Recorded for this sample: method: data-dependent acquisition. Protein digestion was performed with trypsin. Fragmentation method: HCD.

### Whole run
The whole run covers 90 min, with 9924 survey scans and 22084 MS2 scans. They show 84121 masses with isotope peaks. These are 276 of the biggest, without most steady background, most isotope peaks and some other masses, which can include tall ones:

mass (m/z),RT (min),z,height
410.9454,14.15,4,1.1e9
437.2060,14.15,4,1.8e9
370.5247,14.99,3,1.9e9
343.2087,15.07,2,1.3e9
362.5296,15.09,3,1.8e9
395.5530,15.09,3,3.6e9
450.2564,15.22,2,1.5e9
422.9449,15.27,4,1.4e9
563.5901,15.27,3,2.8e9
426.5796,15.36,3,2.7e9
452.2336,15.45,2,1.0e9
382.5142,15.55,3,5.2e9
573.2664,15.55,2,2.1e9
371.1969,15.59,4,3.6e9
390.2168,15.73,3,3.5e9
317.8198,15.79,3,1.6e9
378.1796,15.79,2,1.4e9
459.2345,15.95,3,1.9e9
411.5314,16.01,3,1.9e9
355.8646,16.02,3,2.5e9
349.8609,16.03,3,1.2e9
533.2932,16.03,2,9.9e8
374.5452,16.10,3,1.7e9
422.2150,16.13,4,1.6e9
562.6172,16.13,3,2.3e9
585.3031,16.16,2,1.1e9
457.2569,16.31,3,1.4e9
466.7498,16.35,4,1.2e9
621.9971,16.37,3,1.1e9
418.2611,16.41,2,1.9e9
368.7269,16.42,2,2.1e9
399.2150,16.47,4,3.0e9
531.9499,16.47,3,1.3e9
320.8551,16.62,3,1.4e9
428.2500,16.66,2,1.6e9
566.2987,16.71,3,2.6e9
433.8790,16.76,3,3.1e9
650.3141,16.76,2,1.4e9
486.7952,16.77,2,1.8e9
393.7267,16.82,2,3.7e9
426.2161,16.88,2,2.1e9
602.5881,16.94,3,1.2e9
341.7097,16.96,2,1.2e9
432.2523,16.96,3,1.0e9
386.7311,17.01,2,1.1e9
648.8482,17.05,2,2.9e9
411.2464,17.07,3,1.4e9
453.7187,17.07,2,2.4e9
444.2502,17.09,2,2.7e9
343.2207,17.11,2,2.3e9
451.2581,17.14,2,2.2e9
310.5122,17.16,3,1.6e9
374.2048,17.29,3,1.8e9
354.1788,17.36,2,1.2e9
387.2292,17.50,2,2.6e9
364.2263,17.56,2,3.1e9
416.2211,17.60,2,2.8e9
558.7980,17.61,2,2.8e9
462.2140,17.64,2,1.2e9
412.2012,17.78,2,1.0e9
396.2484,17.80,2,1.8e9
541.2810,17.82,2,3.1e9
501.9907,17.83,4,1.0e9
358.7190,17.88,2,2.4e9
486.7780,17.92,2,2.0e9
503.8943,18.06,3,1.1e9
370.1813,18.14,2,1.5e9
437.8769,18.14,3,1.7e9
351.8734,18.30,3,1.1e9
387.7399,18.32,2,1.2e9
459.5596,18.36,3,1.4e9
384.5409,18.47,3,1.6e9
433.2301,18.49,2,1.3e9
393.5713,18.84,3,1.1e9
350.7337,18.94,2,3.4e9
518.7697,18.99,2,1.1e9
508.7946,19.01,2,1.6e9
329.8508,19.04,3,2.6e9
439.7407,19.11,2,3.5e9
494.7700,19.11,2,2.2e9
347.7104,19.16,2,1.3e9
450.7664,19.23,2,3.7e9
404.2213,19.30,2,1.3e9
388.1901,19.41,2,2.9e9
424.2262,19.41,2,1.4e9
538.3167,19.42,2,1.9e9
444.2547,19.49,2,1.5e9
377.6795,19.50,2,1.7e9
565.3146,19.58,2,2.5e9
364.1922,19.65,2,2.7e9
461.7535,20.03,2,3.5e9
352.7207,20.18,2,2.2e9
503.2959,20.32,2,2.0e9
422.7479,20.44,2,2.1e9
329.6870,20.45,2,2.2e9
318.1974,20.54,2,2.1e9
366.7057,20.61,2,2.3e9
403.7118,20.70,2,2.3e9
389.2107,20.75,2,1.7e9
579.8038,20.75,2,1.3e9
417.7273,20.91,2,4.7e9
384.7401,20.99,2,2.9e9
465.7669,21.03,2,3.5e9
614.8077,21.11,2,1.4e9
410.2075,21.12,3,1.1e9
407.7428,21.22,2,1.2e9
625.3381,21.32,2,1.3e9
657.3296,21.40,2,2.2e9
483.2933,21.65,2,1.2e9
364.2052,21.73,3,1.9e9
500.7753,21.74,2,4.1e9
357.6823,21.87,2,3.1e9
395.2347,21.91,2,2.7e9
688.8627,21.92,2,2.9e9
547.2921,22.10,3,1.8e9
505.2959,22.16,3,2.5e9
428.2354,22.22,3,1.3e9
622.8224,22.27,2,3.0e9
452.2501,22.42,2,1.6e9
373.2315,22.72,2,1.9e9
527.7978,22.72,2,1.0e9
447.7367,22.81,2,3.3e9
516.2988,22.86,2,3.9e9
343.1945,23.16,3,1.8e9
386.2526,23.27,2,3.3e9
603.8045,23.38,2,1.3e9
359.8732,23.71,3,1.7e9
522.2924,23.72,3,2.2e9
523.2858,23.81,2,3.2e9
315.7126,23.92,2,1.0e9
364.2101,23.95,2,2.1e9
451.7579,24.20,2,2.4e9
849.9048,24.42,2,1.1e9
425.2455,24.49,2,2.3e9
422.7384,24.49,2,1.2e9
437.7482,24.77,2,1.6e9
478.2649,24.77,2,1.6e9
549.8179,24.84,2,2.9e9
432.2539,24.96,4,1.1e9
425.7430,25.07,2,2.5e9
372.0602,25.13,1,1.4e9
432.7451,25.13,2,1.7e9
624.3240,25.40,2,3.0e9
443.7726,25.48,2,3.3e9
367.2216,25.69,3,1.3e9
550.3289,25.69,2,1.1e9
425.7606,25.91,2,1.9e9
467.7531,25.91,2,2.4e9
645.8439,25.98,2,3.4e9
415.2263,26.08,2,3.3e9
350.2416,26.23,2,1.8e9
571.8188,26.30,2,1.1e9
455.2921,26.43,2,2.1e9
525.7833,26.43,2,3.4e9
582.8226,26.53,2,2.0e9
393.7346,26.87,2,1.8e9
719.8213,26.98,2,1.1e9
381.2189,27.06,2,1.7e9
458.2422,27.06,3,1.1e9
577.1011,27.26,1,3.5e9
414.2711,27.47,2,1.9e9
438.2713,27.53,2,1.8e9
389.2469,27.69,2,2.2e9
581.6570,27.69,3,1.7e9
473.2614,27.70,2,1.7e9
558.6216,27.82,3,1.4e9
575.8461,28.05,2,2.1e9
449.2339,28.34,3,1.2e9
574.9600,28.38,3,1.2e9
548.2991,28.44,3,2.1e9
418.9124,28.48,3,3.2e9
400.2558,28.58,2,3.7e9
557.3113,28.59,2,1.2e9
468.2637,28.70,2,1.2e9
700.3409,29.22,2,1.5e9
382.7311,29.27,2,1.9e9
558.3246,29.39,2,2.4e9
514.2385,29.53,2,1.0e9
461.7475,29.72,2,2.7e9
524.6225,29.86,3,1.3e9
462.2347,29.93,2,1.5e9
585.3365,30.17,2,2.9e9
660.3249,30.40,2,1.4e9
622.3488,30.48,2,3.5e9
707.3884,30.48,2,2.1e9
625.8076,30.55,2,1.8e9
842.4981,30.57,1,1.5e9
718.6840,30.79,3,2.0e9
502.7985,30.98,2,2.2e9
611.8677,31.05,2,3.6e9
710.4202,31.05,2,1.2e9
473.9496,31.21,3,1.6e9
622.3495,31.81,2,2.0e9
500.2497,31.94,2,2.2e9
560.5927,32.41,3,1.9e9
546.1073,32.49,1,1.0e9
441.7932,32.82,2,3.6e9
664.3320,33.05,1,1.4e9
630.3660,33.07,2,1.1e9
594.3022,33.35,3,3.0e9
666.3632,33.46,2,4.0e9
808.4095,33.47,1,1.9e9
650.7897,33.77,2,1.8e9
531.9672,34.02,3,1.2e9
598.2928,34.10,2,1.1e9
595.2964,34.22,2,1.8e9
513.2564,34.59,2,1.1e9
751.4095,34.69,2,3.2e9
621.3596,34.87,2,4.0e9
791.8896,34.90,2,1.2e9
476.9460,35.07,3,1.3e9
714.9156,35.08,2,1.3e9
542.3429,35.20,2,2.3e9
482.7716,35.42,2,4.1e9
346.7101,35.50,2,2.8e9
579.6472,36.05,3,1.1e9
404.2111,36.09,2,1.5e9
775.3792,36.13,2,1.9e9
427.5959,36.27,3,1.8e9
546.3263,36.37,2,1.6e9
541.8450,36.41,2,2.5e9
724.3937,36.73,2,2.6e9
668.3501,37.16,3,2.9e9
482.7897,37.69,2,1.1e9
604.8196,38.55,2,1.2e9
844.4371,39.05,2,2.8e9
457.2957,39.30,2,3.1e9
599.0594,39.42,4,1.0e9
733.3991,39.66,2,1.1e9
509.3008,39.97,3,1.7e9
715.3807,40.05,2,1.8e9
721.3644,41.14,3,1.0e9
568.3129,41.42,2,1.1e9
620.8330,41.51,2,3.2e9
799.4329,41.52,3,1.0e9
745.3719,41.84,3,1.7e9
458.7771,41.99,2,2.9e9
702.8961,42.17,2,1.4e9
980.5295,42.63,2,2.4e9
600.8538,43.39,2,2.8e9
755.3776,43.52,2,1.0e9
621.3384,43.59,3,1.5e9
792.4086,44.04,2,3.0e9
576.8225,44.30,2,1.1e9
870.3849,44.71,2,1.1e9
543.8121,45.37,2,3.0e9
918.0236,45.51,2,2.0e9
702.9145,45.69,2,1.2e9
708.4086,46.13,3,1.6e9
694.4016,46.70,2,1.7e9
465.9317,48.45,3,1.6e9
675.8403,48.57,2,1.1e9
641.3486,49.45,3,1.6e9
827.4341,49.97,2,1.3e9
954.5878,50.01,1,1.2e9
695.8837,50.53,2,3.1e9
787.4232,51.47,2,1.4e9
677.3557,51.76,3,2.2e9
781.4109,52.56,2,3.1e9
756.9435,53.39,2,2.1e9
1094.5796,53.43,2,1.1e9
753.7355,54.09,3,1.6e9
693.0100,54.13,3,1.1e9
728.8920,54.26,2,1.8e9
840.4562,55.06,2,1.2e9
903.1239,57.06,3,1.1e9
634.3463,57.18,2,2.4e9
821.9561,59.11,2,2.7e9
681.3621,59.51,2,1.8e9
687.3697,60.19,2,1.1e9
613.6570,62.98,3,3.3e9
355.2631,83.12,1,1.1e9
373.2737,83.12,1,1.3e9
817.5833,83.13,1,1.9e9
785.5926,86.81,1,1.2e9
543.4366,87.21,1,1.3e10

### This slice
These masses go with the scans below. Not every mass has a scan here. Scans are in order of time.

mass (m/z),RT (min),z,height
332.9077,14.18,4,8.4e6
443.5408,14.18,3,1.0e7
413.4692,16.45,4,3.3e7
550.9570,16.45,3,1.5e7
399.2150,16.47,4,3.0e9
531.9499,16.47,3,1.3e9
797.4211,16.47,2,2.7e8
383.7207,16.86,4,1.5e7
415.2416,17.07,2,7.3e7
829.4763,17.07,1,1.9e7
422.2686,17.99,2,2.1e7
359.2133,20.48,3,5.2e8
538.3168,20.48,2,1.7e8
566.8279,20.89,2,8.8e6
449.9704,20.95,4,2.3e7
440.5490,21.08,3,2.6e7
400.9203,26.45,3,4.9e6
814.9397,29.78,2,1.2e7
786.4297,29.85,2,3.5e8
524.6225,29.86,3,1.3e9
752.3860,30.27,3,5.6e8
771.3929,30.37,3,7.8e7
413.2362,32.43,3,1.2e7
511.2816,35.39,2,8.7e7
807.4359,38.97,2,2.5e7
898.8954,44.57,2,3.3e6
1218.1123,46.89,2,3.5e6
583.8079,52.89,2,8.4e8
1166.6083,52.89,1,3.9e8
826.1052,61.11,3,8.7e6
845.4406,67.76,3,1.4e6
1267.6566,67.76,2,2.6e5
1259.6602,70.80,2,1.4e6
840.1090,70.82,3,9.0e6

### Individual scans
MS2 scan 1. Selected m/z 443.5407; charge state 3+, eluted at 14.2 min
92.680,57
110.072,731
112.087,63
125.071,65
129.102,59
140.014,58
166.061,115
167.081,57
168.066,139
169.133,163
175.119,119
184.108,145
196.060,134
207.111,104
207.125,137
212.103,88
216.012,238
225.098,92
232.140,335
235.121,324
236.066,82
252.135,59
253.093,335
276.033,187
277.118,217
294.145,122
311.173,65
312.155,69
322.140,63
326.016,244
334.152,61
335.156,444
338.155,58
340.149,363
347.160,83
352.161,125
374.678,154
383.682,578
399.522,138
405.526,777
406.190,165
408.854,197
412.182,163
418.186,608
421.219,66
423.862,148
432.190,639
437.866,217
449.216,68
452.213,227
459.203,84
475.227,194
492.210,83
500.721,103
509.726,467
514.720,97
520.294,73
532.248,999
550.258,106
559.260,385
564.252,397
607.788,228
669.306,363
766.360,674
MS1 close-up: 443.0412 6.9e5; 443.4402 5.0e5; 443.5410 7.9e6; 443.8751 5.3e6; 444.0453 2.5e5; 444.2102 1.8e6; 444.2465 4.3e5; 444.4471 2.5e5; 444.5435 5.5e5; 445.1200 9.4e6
Proposed peptide: NPVDHPHGGGEGR (confident)
Marked peaks: 532.25: y6 | 405.53: y12^3 | 110.07: imm. H | 766.36: y8 | 383.68: y8^2 | 509.73: y10^2 | 335.16: y7^2 | 559.26: y11^2 | 669.31: y7 | 253.09: internal DH | 232.14: y2 | 235.12: internal HP | 607.79: y12^2 | 452.21: y9^2 | 437.87: precursor-NH3^3 | 475.23: y5 | 374.68: y8-H2O^2 | 184.11: a2 | 207.13: internal HP-CO | 352.16: internal VDH | 294.15: b3-NH3 | 175.12: y1 | 550.26: y11-H2O^2 | 500.72: y10-H2O^2 | 225.10: internal DH-CO | 212.10: b2 | 312.16: internal PVD | 449.22: internal PVDH | 311.17: b3 | 112.09: imm. R-NH3

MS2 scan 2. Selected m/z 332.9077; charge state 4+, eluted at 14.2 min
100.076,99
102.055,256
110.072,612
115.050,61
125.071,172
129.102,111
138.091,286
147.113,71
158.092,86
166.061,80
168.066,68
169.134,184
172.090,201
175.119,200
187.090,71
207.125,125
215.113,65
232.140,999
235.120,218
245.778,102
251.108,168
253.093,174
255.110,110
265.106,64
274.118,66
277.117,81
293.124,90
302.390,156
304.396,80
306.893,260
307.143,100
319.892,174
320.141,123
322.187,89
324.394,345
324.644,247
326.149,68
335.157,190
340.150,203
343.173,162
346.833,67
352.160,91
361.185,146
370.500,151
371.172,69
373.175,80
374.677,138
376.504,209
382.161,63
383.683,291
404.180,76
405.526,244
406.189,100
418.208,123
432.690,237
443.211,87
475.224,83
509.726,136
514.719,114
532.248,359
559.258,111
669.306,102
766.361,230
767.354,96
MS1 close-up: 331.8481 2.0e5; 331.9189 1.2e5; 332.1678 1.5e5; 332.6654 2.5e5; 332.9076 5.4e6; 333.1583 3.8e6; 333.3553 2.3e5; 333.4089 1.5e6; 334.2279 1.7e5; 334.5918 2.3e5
The same neutral mass as scan 1, at another charge and at about the same time. Recurring here: scan 1's y6, y7, y7^2, y8, y8^2, y10^2, y11^2 and y12^3.
Proposed peptide: NPVDHPHGGGEGR (confident)
Marked peaks: 232.14: y2 | 110.07: imm. H | 532.25: y6 | 383.68: y8^2 | 102.06: imm. E | 405.53: y12^3 | 766.36: y8 | 235.12: internal HP | 340.15: y10^3 | 172.09: y3-H2O^2 | 175.12: y1 | 335.16: y7^2 | 253.09: internal DH | 343.17: y3-H2O | 361.19: y3 | 374.68: y8-H2O^2 | 509.73: y10^2 | 207.13: internal HP-CO | 418.21: y4 | 559.26: y11^2 | 669.31: y7 | 352.16: internal VDH | 443.21: y9-H2O^2 | 158.09: y1-NH3 | 475.22: y5 | 304.40: y12^4 | 373.18: y11^3 | 326.15: y7-H2O^2 | 215.11: y2-NH3 | 115.05: internal GG

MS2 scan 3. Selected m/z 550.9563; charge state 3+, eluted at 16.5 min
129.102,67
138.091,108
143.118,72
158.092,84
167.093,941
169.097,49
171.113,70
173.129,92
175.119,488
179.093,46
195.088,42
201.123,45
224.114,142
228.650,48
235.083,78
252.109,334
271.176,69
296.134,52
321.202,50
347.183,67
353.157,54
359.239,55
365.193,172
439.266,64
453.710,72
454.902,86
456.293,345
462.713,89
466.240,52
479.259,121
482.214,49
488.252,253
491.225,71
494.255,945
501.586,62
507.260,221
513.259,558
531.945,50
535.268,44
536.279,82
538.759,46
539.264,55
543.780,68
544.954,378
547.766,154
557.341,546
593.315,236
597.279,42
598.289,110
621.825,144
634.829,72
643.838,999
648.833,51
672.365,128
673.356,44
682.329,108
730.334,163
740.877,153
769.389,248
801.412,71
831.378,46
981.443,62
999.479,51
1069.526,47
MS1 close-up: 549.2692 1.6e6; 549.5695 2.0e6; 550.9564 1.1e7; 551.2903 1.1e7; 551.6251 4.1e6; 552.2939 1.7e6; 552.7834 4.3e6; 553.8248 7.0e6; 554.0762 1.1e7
Proposed peptide: IGH(cam)TVEREDTPAIR (probable); (cam)-IGHTVEREDTPAIR (unlikely)
The site of the modification is ambiguous.
Marked peaks (best match): 643.84: y11^2 | 494.26: y12^3 | 513.26: y13^3 | 557.34: y5 | 175.12: y1 | 544.95: precursor-H2O^3 | 456.29: y4 | 252.11: internal GH(cam) | 769.39: y13^2 | 593.32: y10^2 | 365.19: b3 | 547.77: b9^2 | 740.88: y12^2 | 224.11: internal GH(cam)-CO | 672.37: y6 | 479.26: y8^2 | 598.29: b10^2 | 682.33: b12^2 | 173.13: internal TV-CO | 158.09: y1-NH3 | 634.83: y11-H2O^2 | 143.12: a2 | 801.41: y7 | 171.11: b2 | 271.18: y2-NH3 | 543.78: y9^2 | 347.18: b3-H2O | 439.27: y4-NH3 | 539.26: b9-H2O^2 13C | 359.24: y3 | 353.16: internal GH(cam)T | 466.24: b4 | 296.13: internal H(cam)T | 169.10: internal PA | 228.65: y4^2 | 1069.53: y9-NH3 | 538.76: b9-H2O^2 | 201.12: internal TV | 535.27: y9-NH3^2

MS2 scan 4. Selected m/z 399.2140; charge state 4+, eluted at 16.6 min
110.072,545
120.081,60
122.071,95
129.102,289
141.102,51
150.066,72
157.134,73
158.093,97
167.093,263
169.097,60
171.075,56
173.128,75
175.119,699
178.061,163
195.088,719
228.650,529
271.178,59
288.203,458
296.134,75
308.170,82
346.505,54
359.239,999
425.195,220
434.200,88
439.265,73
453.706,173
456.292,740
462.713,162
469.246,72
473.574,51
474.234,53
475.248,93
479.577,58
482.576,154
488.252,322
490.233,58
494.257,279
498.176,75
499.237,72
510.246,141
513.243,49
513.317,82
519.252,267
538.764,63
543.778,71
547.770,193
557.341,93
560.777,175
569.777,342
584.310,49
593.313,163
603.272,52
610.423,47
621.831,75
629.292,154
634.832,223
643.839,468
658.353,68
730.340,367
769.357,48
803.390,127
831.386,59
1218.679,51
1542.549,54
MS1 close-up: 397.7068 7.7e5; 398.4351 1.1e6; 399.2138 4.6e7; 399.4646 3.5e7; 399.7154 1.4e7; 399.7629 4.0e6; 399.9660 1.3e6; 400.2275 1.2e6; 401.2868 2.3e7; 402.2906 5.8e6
Relative to scan 3, the neutral mass is about 57.02 Da lighter. Recurring here: scan 3's y1, y3, y4, y4^2, y5, y9^2, y10^2 and y11^2. Moved by the same mass, divided by the ion's charge: that scan's b3 to 308.17, b9^2 to 519.25, b10^2 to 569.78, y12^3 to 475.25, y13^3 to 494.26.
Proposed peptide: IGHTVEREDTPAIR (confident)
Marked peaks: 359.24: y3 | 456.29: y4 | 195.09: internal GH | 175.12: y1 | 110.07: imm. H | 228.65: y4^2 | 643.84: y11^2 | 288.20: y2 | 569.78: b10^2 | 494.26: y13^3 | 519.25: b9^2 | 167.09: internal GH-CO | 634.83: y11-H2O^2 | 560.78: b10-H2O^2 | 593.31: y10^2 | 510.25: b9-H2O^2 | 158.09: y1-NH3 | 475.25: y12^3 | 557.34: y5 | 308.17: b3 | 296.13: internal GHT | 439.27: y4-NH3 | 543.78: y9^2 | 169.10: internal PA | 271.18: y2-NH3 | 346.51: b9^3 | 141.10: internal PA-CO | 584.31: y10-H2O^2

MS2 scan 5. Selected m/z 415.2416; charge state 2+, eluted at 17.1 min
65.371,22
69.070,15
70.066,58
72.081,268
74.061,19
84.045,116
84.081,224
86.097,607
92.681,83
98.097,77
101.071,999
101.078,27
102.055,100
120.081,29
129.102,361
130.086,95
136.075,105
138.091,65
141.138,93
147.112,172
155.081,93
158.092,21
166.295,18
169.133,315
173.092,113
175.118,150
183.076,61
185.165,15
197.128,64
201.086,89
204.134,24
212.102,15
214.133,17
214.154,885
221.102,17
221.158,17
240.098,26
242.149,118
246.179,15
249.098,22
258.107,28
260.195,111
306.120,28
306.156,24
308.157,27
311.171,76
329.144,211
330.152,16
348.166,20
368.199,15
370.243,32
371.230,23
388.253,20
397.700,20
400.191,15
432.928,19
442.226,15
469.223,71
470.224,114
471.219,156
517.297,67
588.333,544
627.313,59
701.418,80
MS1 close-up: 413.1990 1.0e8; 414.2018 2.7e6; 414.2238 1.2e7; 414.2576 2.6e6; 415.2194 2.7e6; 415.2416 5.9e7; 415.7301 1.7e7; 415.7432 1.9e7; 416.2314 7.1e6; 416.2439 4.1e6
Proposed peptide: (cam)-AIAEQLK (probable)
Marked peaks: 101.07: a1 | 214.15: a2 | 86.10: imm. L/I | 588.33: y5 | 129.10: y1-H2O | 84.08: imm. K-NH3 | 329.14: internal AEQ | 147.11: y1 | 242.15: b2 | 84.05: imm. E-H2O | 173.09: internal AE-CO | 260.20: y2 | 102.06: imm. E | 130.09: y1-NH3 | 201.09: internal AE | 701.42: y6 | 517.30: y4 | 183.08: internal AE-H2O | 370.24: y3-H2O | 258.11: internal EQ | 240.10: internal EQ-H2O | 371.23: y3-NH3 | 388.25: y3 | 442.23: b4

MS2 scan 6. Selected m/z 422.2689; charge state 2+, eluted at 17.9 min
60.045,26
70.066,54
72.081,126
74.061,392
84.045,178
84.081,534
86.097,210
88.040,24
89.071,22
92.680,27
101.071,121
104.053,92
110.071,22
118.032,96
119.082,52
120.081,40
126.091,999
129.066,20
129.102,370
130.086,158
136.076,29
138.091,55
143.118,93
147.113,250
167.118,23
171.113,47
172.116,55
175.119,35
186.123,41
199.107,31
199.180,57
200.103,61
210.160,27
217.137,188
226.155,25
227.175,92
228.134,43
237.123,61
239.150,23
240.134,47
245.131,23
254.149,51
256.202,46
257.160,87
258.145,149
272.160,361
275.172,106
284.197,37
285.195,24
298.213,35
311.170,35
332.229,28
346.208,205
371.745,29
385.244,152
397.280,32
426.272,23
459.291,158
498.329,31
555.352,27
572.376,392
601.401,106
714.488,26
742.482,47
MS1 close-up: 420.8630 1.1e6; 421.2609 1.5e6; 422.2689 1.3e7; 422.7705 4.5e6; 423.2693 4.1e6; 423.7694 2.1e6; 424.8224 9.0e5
Proposed peptide: TK(ac)LLAQK (probable)
Marked peaks: 126.09: imm. K(ac)-NH3 | 84.08: imm. K-NH3 | 572.38: y5 | 74.06: a1 | 129.10: y1-H2O | 272.16: b2 | 147.11: y1 | 86.10: imm. L/I | 346.21: y3 | 84.05: imm. Q-NH3 | 459.29: y4 | 130.09: y1-NH3 | 385.24: b3 | 258.15: y2-NH3 | 101.07: imm. Q | 275.17: y2 | 143.12: imm. K(ac) | 257.16: y2-H2O | 254.15: b2-H2O | 742.48: y6 | 298.21: internal LLA | 397.28: internal K(ac)LL | 498.33: b4 | 371.75: y6^2 | 555.35: y5-NH3 | 426.27: internal LLAQ

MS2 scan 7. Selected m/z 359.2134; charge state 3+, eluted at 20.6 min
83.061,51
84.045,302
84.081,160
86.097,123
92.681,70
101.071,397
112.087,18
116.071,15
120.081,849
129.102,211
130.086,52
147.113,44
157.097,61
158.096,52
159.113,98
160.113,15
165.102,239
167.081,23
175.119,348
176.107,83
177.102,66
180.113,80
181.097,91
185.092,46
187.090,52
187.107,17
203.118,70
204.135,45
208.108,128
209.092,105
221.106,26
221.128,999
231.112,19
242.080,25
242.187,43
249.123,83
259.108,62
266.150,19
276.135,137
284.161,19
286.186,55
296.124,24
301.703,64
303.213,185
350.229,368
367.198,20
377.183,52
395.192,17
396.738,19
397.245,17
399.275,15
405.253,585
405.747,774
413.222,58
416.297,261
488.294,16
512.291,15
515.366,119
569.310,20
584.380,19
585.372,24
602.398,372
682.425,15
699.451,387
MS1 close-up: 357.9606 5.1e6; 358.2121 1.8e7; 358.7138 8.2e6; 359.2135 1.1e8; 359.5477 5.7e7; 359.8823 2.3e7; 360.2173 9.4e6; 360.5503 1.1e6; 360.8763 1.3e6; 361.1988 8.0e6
Proposed peptide: TFQPSVLKR (confident)
Marked peaks: 221.13: a2 | 120.08: imm. F | 405.75: y7-NH3^2 | 405.25: y7-H2O^2 | 101.07: imm. Q | 699.45: y6 | 602.40: y5 | 350.23: y6^2 | 175.12: y1 | 84.05: imm. Q-NH3 | 416.30: y3 | 303.21: y2 | 84.08: imm. K-NH3 | 276.14: internal FQ | 86.10: imm. L/I | 515.37: y4 | 159.11: internal SV-CO | 249.12: b2 | 301.70: y5^2 | 157.10: internal PS-CO | 286.19: y2-NH3 | 377.18: b3 | 185.09: internal PS | 242.19: internal LK | 585.37: y5-NH3 | 167.08: internal PS-H2O | 266.15: internal PSV-H2O | 284.16: internal PSV | 231.11: b2-H2O | 112.09: imm. R-NH3 | 187.11: internal SV | 397.25: internal PSVL | 682.43: y6-NH3 | 399.28: y3-NH3

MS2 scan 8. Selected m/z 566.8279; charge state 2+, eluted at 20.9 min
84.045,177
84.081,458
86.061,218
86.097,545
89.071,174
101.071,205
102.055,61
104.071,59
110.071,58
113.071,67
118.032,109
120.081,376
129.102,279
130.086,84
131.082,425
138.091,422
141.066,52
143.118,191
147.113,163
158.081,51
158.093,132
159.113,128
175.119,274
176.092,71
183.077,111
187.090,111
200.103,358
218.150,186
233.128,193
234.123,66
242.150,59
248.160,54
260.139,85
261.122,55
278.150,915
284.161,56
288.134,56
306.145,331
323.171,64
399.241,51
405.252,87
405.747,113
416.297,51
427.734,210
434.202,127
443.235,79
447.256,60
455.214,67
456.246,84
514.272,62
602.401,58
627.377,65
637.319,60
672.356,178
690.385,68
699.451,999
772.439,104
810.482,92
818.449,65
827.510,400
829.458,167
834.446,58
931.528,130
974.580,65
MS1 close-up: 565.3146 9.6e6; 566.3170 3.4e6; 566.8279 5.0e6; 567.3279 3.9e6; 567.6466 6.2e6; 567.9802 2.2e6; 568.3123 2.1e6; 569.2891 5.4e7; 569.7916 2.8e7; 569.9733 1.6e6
Against scan 7, the neutral mass is about 57.02 Da heavier. Shared peaks include scan 7's y1, y3, y5 and y6. Moved by the same mass: that scan's b2 to 306.15, b3 to 434.20.
Proposed peptide: (cam)-TFQPSVLKR (likely)
Marked peaks: 699.45: y6 | 278.15: a2 | 86.10: imm. L/I | 84.08: imm. K-NH3 | 131.08: a1 | 827.51: y7 | 120.08: imm. F | 306.15: b2 | 175.12: y1 | 101.07: imm. Q | 84.05: imm. Q-NH3 | 158.09: y1-NH3 | 434.20: b3 | 405.75: y7-NH3^2 | 810.48: y7-NH3 | 405.25: y7-H2O^2 | 974.58: y8 | 602.40: y5 | 284.16: internal PSV | 288.13: b2-H2O | 416.30: y3

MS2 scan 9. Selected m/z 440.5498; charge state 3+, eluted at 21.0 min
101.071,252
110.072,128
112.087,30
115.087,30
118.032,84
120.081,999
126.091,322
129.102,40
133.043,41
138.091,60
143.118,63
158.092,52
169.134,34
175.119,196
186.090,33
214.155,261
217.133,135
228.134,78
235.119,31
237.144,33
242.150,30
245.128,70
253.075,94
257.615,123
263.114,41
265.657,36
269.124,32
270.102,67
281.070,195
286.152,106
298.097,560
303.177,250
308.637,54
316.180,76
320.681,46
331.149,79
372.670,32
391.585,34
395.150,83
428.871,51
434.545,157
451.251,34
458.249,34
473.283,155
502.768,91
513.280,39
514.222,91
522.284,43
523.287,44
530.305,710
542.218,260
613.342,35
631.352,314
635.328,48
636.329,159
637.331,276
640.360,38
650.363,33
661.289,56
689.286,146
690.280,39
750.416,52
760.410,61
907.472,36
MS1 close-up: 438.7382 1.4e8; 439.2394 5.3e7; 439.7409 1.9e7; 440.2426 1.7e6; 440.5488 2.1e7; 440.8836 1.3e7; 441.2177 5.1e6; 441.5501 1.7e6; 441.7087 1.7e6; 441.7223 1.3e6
Proposed peptide: C(cam)HPFFTGK(ac)QR (probable)
Marked peaks: 120.08: imm. F | 530.31: y4 | 298.10: b2 | 126.09: imm. K(ac)-NH3 | 631.35: y5 | 542.22: b4 | 101.07: imm. Q | 303.18: y2 | 175.12: y1 | 434.55: precursor-H2O^3 | 473.28: y3 | 689.29: b5 | 217.13: internal PF-CO | 110.07: imm. H | 286.15: y2-NH3 | 502.77: y8-H2O^2 | 514.22: a4 | 395.15: b3 | 228.13: internal GK(ac) | 316.18: y5^2 | 245.13: internal PF | 270.10: a2 | 143.12: imm. K(ac) | 760.41: y6-H2O | 661.29: a5 | 158.09: y1-NH3 | 133.04: a1 | 513.28: y4-NH3 | 265.66: y4^2 | 907.47: y7-H2O | 613.34: y5-H2O | 237.14: y3^2 | 235.12: internal HP | 112.09: imm. R-NH3

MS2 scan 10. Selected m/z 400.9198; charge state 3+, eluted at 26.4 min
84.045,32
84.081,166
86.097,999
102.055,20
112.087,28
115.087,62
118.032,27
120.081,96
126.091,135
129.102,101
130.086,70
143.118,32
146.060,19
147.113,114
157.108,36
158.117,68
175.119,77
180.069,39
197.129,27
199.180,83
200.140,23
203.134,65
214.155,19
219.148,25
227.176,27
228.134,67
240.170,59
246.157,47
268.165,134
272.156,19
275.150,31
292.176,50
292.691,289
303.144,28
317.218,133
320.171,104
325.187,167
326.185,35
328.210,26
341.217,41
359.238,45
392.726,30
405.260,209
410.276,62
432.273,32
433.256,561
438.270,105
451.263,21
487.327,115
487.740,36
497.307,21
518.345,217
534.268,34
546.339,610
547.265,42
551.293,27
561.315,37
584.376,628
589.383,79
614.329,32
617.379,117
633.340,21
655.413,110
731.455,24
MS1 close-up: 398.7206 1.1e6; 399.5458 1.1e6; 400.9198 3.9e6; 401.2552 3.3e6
Proposed peptide: RYILAPK(ac)GLK (probable)
Marked peaks: 86.10: imm. L/I | 584.38: y5 | 546.34: b4 | 433.26: b3 | 292.69: y5^2 | 518.35: a4 | 405.26: a3 | 325.19: internal PK(ac)G | 84.08: imm. K-NH3 | 126.09: imm. K(ac)-NH3 | 268.17: internal PK(ac) | 317.22: y3 | 617.38: b5 | 487.33: y4 | 147.11: y1 | 655.41: y6 | 438.27: internal PK(ac)GL | 320.17: b2 | 129.10: y1-H2O | 199.18: internal IL-CO | 589.38: a5 | 130.09: y1-NH3 | 228.13: internal K(ac)G | 240.17: internal PK(ac)-CO | 292.18: a2 | 341.22: internal K(ac)GL | 143.12: imm. K(ac) | 303.14: b2-NH3 | 112.09: imm. R-NH3 | 227.18: internal IL | 328.21: y6^2 | 200.14: internal K(ac)G-CO

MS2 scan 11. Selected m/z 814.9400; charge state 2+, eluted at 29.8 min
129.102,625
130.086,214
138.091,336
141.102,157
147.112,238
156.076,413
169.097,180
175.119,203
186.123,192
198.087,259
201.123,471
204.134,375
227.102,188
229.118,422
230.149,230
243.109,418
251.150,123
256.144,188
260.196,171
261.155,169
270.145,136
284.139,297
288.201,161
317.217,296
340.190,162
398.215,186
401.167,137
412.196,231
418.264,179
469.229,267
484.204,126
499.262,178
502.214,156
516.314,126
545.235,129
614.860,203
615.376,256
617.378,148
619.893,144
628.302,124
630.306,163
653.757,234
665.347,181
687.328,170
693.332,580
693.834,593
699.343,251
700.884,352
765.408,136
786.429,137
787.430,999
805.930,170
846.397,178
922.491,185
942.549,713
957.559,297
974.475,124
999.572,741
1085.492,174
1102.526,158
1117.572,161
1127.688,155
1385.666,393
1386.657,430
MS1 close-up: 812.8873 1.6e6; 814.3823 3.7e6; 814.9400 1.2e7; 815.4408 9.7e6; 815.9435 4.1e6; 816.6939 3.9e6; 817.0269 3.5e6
Proposed peptide: VEGDTK(cam)PELELTLK (unlikely); VEGDTKPELE(cam)LTLK (unlikely); VEGDTKPE(cam)LELTLK (unlikely); VEGDTKPELELTLK(cam) (unlikely)
The site of the modification is ambiguous.
Marked peaks (best match): 942.55: y8 | 129.10: y1-H2O | 201.12: a2 | 229.12: b2 | 700.88: y12^2 | 469.23: internal PELE | 147.11: y1 | 130.09: y1-NH3 | 614.86: y10^2 | 260.20: y2 | 687.33: b6 | 805.93: precursor-H2O^2 | 502.21: b5 | 401.17: b4 | 765.41: y13^2 | 484.20: b5-H2O

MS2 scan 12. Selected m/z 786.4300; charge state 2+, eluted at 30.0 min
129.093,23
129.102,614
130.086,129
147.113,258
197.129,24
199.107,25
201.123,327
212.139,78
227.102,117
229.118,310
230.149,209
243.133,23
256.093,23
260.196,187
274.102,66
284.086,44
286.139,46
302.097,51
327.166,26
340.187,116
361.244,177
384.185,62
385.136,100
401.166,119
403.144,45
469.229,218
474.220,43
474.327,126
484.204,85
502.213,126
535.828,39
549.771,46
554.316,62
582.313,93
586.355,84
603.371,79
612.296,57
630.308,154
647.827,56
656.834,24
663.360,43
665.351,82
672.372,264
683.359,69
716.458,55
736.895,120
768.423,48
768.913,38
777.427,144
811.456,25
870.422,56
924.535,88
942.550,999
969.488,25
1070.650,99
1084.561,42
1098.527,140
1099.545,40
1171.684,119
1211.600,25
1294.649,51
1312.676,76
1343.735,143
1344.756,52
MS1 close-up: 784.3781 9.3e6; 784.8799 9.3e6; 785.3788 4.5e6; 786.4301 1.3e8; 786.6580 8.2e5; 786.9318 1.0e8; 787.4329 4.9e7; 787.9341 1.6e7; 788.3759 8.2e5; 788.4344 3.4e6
Proposed peptide: VEGDTKPELELTLK (confident)
Marked peaks: 942.55: y8 | 129.10: y1-H2O | 201.12: a2 | 229.12: b2 | 672.37: y12^2 | 147.11: y1 | 469.23: internal PELE | 230.15: internal TK | 260.20: y2 | 361.24: y3 | 630.31: b6 | 777.43: precursor-H2O^2 | 1343.74: y12 | 1098.53: b10 | 130.09: y1-NH3 | 474.33: y4 | 502.21: b5 | 736.90: y13^2 | 1171.68: y10 | 401.17: b4 | 227.10: internal PE | 340.19: internal PEL | 1070.65: y9 | 582.31: internal PELEL | 924.54: y8-H2O | 484.20: b5-H2O | 586.36: y10^2 | 603.37: y5 | 212.14: internal TK-H2O | 1312.68: b12 | 683.36: internal PELELT | 274.10: internal GDT | 612.30: b6-H2O | 647.83: b12-H2O^2 | 716.46: y6 | 302.10: internal EGD | 1294.65: b12-H2O | 286.14: b3 | 549.77: b10^2 | 403.14: internal EGDT | 284.09: internal EGD-H2O | 663.36: y12-H2O^2 | 474.22: a5 | 535.83: y9^2 | 199.11: internal PE-CO | 969.49: b9 | 1211.60: b11 | 656.83: b12^2 | 243.13: internal EL | 256.09: internal GDT-H2O

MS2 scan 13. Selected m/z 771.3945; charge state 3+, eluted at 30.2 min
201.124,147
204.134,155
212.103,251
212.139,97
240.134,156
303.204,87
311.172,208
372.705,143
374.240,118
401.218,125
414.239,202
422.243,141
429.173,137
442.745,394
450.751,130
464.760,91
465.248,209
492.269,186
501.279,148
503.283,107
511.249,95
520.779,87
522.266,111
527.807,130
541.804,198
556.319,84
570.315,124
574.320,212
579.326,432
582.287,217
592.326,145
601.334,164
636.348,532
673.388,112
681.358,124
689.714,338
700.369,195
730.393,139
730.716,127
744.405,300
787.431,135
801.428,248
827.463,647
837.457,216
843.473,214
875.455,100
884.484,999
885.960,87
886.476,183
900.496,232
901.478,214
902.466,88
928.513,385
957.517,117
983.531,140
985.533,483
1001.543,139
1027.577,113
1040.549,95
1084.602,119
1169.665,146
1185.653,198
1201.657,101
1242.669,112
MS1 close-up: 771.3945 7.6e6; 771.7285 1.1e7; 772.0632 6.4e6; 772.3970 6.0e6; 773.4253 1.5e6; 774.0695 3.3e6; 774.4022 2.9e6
Proposed peptide: (cam)-AGDQIQSGVDAAIKP(ox)GNTLPMR (unlikely); (cam)-AGDQIQSGVDAAIKPGNTLPM(ox)R (unlikely); AGD(cam)QIQSGVDAAIKPGNTLPM(ox)R (unlikely)
The site of the modification is ambiguous.
Marked peaks (best match): 700.37: y13^2 | 429.17: b4 | 885.96: y17^2

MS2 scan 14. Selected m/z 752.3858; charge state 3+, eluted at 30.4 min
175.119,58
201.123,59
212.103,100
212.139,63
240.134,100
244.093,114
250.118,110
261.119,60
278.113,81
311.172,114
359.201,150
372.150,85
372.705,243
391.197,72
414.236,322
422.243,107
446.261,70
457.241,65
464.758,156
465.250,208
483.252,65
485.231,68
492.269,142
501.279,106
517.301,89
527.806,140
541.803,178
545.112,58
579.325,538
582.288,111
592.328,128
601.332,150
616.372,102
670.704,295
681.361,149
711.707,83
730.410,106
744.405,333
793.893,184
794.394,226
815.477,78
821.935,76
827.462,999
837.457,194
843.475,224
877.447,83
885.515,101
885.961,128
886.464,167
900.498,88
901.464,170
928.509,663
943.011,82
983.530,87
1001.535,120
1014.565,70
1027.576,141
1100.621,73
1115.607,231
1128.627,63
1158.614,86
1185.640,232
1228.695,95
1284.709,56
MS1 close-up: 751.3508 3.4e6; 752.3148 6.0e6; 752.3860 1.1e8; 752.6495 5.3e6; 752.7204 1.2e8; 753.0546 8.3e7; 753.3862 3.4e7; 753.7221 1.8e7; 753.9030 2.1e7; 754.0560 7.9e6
Proposed peptide: AGDQIQSGVDAAIKP(ox)GNTLPMR (unlikely); AGDQIQSGVDAAIKPGNTLPM(ox)R (unlikely)
The site of the modification is ambiguous.
Marked peaks (best match): 901.46: y8 | 886.46: y17^2 13C | 885.96: y17^2 | 244.09: b3 | 372.15: b4 | 877.45: y17-NH3^2 | 821.94: y16^2 | 485.23: b5 | 457.24: a5 | 175.12: y1 | 1284.71: y12

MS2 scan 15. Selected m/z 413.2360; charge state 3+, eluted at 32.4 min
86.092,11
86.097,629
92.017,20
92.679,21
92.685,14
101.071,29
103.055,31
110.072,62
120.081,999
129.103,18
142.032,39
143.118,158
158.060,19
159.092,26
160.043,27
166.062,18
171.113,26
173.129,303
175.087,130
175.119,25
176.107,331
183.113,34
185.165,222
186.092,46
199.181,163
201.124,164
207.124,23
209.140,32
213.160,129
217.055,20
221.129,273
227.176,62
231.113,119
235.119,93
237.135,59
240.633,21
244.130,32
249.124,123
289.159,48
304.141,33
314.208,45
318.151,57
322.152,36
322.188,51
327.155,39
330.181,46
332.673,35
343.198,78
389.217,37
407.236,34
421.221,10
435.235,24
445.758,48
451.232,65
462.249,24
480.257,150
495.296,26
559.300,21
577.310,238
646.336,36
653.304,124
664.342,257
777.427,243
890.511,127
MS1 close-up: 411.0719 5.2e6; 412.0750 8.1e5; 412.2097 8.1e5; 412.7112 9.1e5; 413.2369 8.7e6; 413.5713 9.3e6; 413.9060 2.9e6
Proposed peptide: FTVLISPHVN(-nh3)K (likely)
Marked peaks: 120.08: imm. F | 86.10: imm. L/I | 173.13: internal TV-CO | 221.13: a2 | 664.34: y6 | 777.43: y7 | 577.31: y5 | 185.17: internal VL-CO | 201.12: internal TV | 199.18: internal LI-CO | 480.26: y4 | 213.16: internal VL | 890.51: y8 | 249.12: b2 | 231.11: b2-H2O | 235.12: internal PH | 343.20: y3 | 227.18: internal LI | 110.07: imm. H | 237.14: internal HV | 445.76: y8^2 | 289.16: y5^2 | 330.18: b3-H2O | 314.21: internal TVL | 389.22: y7^2 | 646.34: y6-H2O | 322.15: internal SPH | 332.67: y6^2 | 183.11: internal TV-H2O | 407.24: precursor-H2O^3 | 304.14: internal SPH-H2O | 209.14: internal HV-CO | 244.13: y2 | 495.30: y9^2 | 435.24: internal ISPH | 462.25: y4-H2O | 207.12: internal PH-CO | 240.63: y4^2 | 129.10: y1-H2O | 421.22: internal SPHV

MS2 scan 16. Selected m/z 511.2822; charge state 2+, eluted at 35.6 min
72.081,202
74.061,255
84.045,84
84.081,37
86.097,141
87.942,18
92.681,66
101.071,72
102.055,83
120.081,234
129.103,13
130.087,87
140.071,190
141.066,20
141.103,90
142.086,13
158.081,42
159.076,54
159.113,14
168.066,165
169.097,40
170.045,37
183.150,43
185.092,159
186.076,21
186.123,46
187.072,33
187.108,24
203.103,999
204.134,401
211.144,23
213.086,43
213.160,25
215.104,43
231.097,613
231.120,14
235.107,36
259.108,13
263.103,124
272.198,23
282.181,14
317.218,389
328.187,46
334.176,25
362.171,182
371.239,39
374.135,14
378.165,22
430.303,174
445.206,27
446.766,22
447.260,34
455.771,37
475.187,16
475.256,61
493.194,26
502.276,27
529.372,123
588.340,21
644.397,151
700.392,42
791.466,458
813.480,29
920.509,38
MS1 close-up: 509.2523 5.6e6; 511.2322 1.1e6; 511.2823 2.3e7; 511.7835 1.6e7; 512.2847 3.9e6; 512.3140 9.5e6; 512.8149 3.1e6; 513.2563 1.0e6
Proposed peptide: unassigned

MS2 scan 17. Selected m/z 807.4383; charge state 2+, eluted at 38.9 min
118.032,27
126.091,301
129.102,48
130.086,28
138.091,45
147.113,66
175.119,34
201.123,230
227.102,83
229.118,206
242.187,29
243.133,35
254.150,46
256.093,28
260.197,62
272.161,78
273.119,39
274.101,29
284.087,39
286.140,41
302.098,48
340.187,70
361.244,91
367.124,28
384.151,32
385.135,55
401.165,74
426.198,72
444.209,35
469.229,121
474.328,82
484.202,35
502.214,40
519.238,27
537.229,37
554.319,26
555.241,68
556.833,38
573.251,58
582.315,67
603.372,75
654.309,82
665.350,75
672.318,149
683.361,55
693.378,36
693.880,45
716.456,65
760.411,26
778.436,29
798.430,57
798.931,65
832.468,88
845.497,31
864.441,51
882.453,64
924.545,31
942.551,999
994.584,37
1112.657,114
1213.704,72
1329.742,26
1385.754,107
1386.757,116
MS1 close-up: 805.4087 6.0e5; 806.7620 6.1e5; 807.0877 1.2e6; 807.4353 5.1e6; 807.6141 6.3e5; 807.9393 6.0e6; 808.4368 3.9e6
Relative to scan 12, the neutral mass is about 42.02 Da heavier. Recurring here: scan 12's b5, y1, y2, y3, y4, y5, y6 and y8. Moved by the same mass, divided by the ion's charge: scan 12's b6 to 672.32, y9 to 1112.66, y9^2 to 556.83, y10 to 1213.70, y12 to 1385.75.
Proposed peptide: VEGDTK(ac)PELELTLK (probable)
Marked peaks: 942.55: y8 | 126.09: imm. K(ac)-NH3 | 201.12: a2 | 229.12: b2 | 672.32: b6 | 469.23: internal PELE | 1386.76: y12 13C | 1112.66: y9 | 1385.75: y12 | 361.24: y3 | 227.10: internal PE | 654.31: b6-H2O | 474.33: y4 | 272.16: internal TK(ac) | 603.37: y5 | 401.17: b4 | 1213.70: y10 | 340.19: internal PEL | 582.32: internal PELEL | 147.11: y1 | 798.93: precursor-H2O^2 13C | 716.46: y6 | 260.20: y2 | 798.43: precursor-H2O^2 | 683.36: internal PELELT | 129.10: y1-H2O | 302.10: internal EGD | 254.15: internal TK(ac)-H2O | 693.88: y12^2 13C | 286.14: b3 | 502.21: b5 | 284.09: internal EGD-H2O | 556.83: y9^2 | 693.38: y12^2 | 484.20: b5-H2O | 444.21: internal GDTK(ac) | 243.13: internal EL | 924.55: y8-H2O | 845.50: y7 | 242.19: y2-H2O | 274.10: internal GDT | 256.09: internal GDT-H2O | 130.09: y1-NH3

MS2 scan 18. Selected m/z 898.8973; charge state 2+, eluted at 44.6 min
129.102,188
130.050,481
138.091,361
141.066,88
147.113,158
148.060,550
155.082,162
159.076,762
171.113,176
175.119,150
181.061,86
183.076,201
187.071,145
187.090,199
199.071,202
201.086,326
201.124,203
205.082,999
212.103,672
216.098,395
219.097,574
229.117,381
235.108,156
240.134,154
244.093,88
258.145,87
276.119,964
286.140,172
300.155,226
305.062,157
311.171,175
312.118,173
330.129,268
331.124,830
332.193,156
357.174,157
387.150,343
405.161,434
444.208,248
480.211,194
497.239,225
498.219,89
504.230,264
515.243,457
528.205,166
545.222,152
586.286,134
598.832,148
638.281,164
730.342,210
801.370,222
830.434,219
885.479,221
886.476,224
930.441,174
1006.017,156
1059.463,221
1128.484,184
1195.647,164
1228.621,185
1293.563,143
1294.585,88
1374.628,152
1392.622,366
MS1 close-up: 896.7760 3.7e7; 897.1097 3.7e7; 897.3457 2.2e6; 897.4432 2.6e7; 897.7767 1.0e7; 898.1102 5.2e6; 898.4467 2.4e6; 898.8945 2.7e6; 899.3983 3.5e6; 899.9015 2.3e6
Proposed peptide: SQDLASQAEESFVE(cam)AE (likely); SQDLASQAEESFVEAE(cam) (unlikely)
The site of the modification is ambiguous.
Marked peaks (best match): 331.12: b3 | 159.08: internal AS | 219.10: y2 | 148.06: y1 | 130.05: y1-H2O | 515.24: b5 | 405.16: y3 | 216.10: b2 | 229.12: internal DL | 1392.62: b13 | 387.15: y3-H2O | 201.09: y2-H2O | 330.13: internal AEE | 504.23: y4 | 444.21: b4 | 300.16: internal DLA | 497.24: b5-H2O | 801.37: b8 | 1059.46: b10 | 730.34: b7 | 201.12: internal DL-CO | 199.07: b2-NH3 | 1128.48: b11-H2O | 312.12: internal AEE-H2O | 286.14: internal VE(cam) | 357.17: internal QDL | 235.11: internal SF | 1374.63: b13-H2O | 1293.56: b12 | 498.22: b5-NH3 | 141.07: internal AS-H2O | 244.09: internal QD | 258.15: internal VE(cam)-CO

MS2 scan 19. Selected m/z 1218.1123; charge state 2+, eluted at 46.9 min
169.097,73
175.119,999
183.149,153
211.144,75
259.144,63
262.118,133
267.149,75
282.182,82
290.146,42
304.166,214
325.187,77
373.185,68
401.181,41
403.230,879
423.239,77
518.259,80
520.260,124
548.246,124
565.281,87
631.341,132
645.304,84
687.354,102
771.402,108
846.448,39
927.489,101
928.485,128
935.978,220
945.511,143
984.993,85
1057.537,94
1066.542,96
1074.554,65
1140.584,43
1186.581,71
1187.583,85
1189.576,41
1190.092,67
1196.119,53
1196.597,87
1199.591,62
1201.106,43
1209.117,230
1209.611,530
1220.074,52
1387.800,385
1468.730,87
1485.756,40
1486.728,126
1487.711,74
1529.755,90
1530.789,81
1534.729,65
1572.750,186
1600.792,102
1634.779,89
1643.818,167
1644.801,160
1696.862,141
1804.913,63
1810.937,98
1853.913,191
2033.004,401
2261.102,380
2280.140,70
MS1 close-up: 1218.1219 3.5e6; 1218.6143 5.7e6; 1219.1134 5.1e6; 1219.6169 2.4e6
Proposed peptide: VGFFNPIASEK(ac)EEGTRLDLDR (probable)
Marked peaks: 175.12: y1 | 403.23: y3 | 1209.61: precursor-NH3^2 | 2033.00: b18 | 2261.10: b20 | 1209.12: precursor-H2O^2 | 935.98: y16^2 | 304.17: b3 | 1853.91: y16-NH3 | 1572.75: y13-NH3 | 183.15: internal PI-CO | 945.51: y8 | 262.12: internal FN | 631.34: y5 | 928.49: y8-NH3 | 548.25: b5-NH3 | 687.35: y11^2 | 1066.54: y18^2 | 1057.54: y9-NH3 | 565.28: b5 | 1187.58: y10-NH3 13C | 645.30: b6-NH3 | 282.18: internal PIA | 518.26: y4 | 325.19: internal NPI | 211.14: internal PI | 1186.58: y10-NH3 | 1074.55: y9 | 290.15: y2 | 846.45: b8

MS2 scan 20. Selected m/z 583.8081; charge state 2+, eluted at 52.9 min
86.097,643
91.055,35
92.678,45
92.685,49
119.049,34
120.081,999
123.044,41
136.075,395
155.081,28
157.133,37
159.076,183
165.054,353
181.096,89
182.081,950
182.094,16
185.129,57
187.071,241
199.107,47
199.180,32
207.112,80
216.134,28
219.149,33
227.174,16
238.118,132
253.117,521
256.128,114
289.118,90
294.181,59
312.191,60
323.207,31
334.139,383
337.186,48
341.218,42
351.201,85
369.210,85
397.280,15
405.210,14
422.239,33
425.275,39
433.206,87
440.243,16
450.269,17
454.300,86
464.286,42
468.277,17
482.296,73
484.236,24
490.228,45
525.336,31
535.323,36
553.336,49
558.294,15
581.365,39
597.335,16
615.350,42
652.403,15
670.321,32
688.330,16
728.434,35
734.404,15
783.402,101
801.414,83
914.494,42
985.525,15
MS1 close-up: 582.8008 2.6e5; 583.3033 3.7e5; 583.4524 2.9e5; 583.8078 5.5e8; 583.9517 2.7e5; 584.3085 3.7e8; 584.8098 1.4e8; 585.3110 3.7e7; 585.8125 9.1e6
Proposed peptide: DAFVGPTLIAY (confident)
Marked peaks: 120.08: imm. F | 182.08: y1 | 86.10: imm. L/I | 253.12: y2 | 136.08: imm. Y | 334.14: b3 | 187.07: b2 | 159.08: a2 | 238.12: internal GPT-H2O | 256.13: internal GPT | 783.40: b8-H2O | 181.10: internal PT-H2O | 433.21: b4 | 369.21: internal GPTL | 801.41: b8 | 312.19: internal PTL | 294.18: internal PTL-H2O | 185.13: internal IA | 199.11: internal PT | 490.23: b5 | 914.49: b9 | 425.28: internal PTLI | 157.13: internal IA-CO | 199.18: internal LI-CO | 670.32: b7-H2O | 155.08: internal GP | 688.33: b7 | 227.17: internal LI | 734.40: y7 | 985.53: b10 | 405.21: a4

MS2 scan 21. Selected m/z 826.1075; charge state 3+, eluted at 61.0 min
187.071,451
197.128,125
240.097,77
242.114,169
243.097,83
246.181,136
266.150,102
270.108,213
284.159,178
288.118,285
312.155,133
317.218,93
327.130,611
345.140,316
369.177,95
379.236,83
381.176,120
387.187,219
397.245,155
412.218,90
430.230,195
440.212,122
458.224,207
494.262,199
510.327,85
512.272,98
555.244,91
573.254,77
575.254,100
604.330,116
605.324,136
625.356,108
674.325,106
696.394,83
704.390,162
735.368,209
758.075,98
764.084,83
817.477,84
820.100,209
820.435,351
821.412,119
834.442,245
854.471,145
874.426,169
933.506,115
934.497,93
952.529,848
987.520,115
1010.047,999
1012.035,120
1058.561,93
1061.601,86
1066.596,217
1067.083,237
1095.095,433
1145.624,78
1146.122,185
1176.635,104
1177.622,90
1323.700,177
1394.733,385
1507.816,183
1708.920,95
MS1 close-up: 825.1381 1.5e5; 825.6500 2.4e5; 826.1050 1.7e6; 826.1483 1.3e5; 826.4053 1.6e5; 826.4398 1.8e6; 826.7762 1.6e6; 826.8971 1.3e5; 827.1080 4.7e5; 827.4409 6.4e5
Proposed peptide: DATGIDPVSLIAFDKVVMTADAVK (confident)
Marked peaks: 1010.05: y19^2 | 952.53: y18^2 | 327.13: b4-H2O | 187.07: b2 | 1095.10: y21^2 | 1394.73: y13 | 820.44: precursor-NH3^3 | 345.14: b4 | 288.12: b3 | 834.44: y8 | 387.19: internal TGID | 1066.60: y20^2 | 270.11: b3-H2O | 820.10: precursor-H2O^3 | 735.37: y7 | 458.22: b5 | 430.23: a5 | 1146.12: y22^2 13C | 1507.82: y14 | 284.16: internal PVS | 1323.70: y12 | 397.25: internal PVSL | 854.47: y16^2 | 246.18: y2 | 312.16: internal DPV | 197.13: internal PV | 440.21: b5-H2O | 604.33: y6 | 987.52: b19^2 | 933.51: y9 | 1176.64: y11 | 266.15: internal PVS-H2O | 317.22: y3 | 555.24: b6-H2O | 1061.60: y10 | 510.33: internal PVSLI | 764.08: y22^3 | 1145.62: y22^2 | 573.25: b6

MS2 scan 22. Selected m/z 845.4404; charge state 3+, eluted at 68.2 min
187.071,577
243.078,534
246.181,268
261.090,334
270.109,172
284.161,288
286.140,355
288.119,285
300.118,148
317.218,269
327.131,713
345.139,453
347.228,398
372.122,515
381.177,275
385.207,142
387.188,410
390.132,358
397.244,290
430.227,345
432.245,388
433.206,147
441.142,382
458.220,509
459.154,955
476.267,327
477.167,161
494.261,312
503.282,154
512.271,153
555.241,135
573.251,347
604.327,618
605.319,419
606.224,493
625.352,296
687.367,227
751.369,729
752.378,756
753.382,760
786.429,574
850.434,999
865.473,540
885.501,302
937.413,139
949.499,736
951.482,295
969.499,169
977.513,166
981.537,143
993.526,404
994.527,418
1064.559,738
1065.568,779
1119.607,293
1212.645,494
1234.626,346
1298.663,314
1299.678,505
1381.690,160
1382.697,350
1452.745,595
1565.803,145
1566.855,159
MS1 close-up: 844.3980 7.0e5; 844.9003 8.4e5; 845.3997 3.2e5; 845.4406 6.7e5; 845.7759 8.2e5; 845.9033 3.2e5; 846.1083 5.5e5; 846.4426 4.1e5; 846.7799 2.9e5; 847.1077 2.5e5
Compared with scan 21, this peptide measures about 58.00 Da heavier. Shared peaks include scan 21's b2, b3, b4, b5, b6, y2, y3 and y6. Shifted by that mass: that scan's y10 to 1119.61, y11 to 1234.63, y12 to 1381.69, y13 to 1452.75, y14 to 1565.80.
Proposed peptide: DATGIDPVSLIAFDK(ac)VVM(ox)TADAVK (probable)
Marked peaks: 850.43: y8 | 1065.57: b11-H2O 13C | 1064.56: b11-H2O | 949.50: y9 | 751.37: y7 | 327.13: b4-H2O | 604.33: y6 | 1452.75: y13 | 187.07: b2 | 458.22: b5 | 345.14: b4 | 387.19: internal TGID | 432.25: y4 | 286.14: internal DK(ac) | 573.25: b6 | 1234.63: y11 | 430.23: a5 | 885.50: y9-CH4SO | 951.48: b10-H2O | 1119.61: y10 | 397.24: internal PVSL | 284.16: internal PVS | 288.12: b3 | 317.22: y3 | 246.18: y2 | 687.37: y7-CH4SO | 270.11: b3-H2O | 969.50: b10 | 1381.69: y12 | 503.28: y5 | 433.21: internal FDK(ac) | 1565.80: y14 | 981.54: y18^2 | 385.21: internal DK(ac)V | 555.24: b6-H2O

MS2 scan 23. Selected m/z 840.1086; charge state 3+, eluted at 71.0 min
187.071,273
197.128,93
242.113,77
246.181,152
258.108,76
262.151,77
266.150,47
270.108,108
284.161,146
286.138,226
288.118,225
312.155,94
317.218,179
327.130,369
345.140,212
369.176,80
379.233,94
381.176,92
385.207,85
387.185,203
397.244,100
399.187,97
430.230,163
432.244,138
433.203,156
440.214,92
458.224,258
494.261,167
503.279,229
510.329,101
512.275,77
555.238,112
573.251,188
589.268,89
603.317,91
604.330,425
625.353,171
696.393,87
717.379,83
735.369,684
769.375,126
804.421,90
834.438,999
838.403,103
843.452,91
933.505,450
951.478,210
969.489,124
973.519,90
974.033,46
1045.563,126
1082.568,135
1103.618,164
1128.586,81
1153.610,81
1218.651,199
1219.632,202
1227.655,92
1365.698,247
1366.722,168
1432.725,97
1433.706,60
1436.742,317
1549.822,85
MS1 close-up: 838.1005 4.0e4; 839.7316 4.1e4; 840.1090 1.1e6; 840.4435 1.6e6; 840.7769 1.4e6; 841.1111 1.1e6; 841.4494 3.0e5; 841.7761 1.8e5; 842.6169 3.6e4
Against scan 22, the neutral mass is about 16.00 Da lighter. Recurring here: that scan's b5, b6, b10, y2, y3, y4, y5 and y6. Moved by the same mass: that scan's y7 to 735.37, y8 to 834.44, y9 to 933.51, y10 to 1103.62, y11 to 1218.65.
Proposed peptide: DATGIDPVSLIAFDK(ac)VVMTADAVK (probable)
Marked peaks: 834.44: y8 | 735.37: y7 | 933.51: y9 | 604.33: y6 | 327.13: b4-H2O | 1436.74: y13 | 187.07: b2 | 458.22: b5 | 1365.70: y12 | 503.28: y5 | 286.14: internal DK(ac) | 288.12: b3 | 345.14: b4 | 951.48: b10-H2O | 387.19: internal TGID | 1218.65: y11 | 573.25: b6 | 317.22: y3 | 1103.62: y10 | 430.23: a5 | 246.18: y2 | 284.16: internal PVS | 432.24: y4 | 1082.57: b11 | 769.38: b8 | 969.49: b10 | 555.24: b6-H2O | 270.11: b3-H2O | 838.40: b9-H2O | 510.33: internal PVSLI | 397.24: internal PVSL | 399.19: internal DPVS | 312.16: internal DPV | 197.13: internal PV | 440.21: b5-H2O | 385.21: internal DK(ac)V | 1549.82: y14 | 1153.61: b12 | 258.11: internal ADA | 266.15: internal PVS-H2O

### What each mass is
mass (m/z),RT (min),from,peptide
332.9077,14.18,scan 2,NPVDHPHGGGEGR
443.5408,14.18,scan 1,NPVDHPHGGGEGR
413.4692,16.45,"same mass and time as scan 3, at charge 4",IGH(cam)TVEREDTPAIR (site uncertain)
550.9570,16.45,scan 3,IGH(cam)TVEREDTPAIR (site uncertain)
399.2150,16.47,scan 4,IGHTVEREDTPAIR
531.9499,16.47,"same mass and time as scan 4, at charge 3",IGHTVEREDTPAIR
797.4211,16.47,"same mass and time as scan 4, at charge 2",IGHTVEREDTPAIR
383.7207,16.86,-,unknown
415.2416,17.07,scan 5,(cam)-AIAEQLK
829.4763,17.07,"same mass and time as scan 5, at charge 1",(cam)-AIAEQLK
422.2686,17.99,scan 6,TK(ac)LLAQK
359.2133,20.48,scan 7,TFQPSVLKR
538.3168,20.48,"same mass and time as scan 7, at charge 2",TFQPSVLKR
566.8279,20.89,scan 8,(cam)-TFQPSVLKR (uncertain)
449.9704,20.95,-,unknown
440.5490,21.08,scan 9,C(cam)HPFFTGK(ac)QR
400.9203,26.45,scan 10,RYILAPK(ac)GLK
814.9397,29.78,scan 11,VEGDTK(cam)PELELTLK (only a guess)
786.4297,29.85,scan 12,VEGDTKPELELTLK
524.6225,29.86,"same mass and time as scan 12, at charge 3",VEGDTKPELELTLK
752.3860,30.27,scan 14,AGDQIQSGVDAAIKP(ox)GNTLPMR (only a guess)
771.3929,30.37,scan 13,(cam)-AGDQIQSGVDAAIKP(ox)GNTLPMR (only a guess)
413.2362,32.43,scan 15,FTVLISPHVN(-nh3)K (uncertain)
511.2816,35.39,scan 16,unknown
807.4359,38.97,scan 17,VEGDTK(ac)PELELTLK
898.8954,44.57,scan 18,SQDLASQAEESFVE(cam)AE (uncertain)
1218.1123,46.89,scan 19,VGFFNPIASEK(ac)EEGTRLDLDR
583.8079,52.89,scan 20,DAFVGPTLIAY
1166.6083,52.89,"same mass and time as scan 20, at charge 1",DAFVGPTLIAY
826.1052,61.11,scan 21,DATGIDPVSLIAFDKVVMTADAVK
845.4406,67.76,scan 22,DATGIDPVSLIAFDK(ac)VVM(ox)TADAVK
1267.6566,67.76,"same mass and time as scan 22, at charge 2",DATGIDPVSLIAFDK(ac)VVM(ox)TADAVK
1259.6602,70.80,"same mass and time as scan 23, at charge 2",DATGIDPVSLIAFDK(ac)VVMTADAVK
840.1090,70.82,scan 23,DATGIDPVSLIAFDK(ac)VVMTADAVK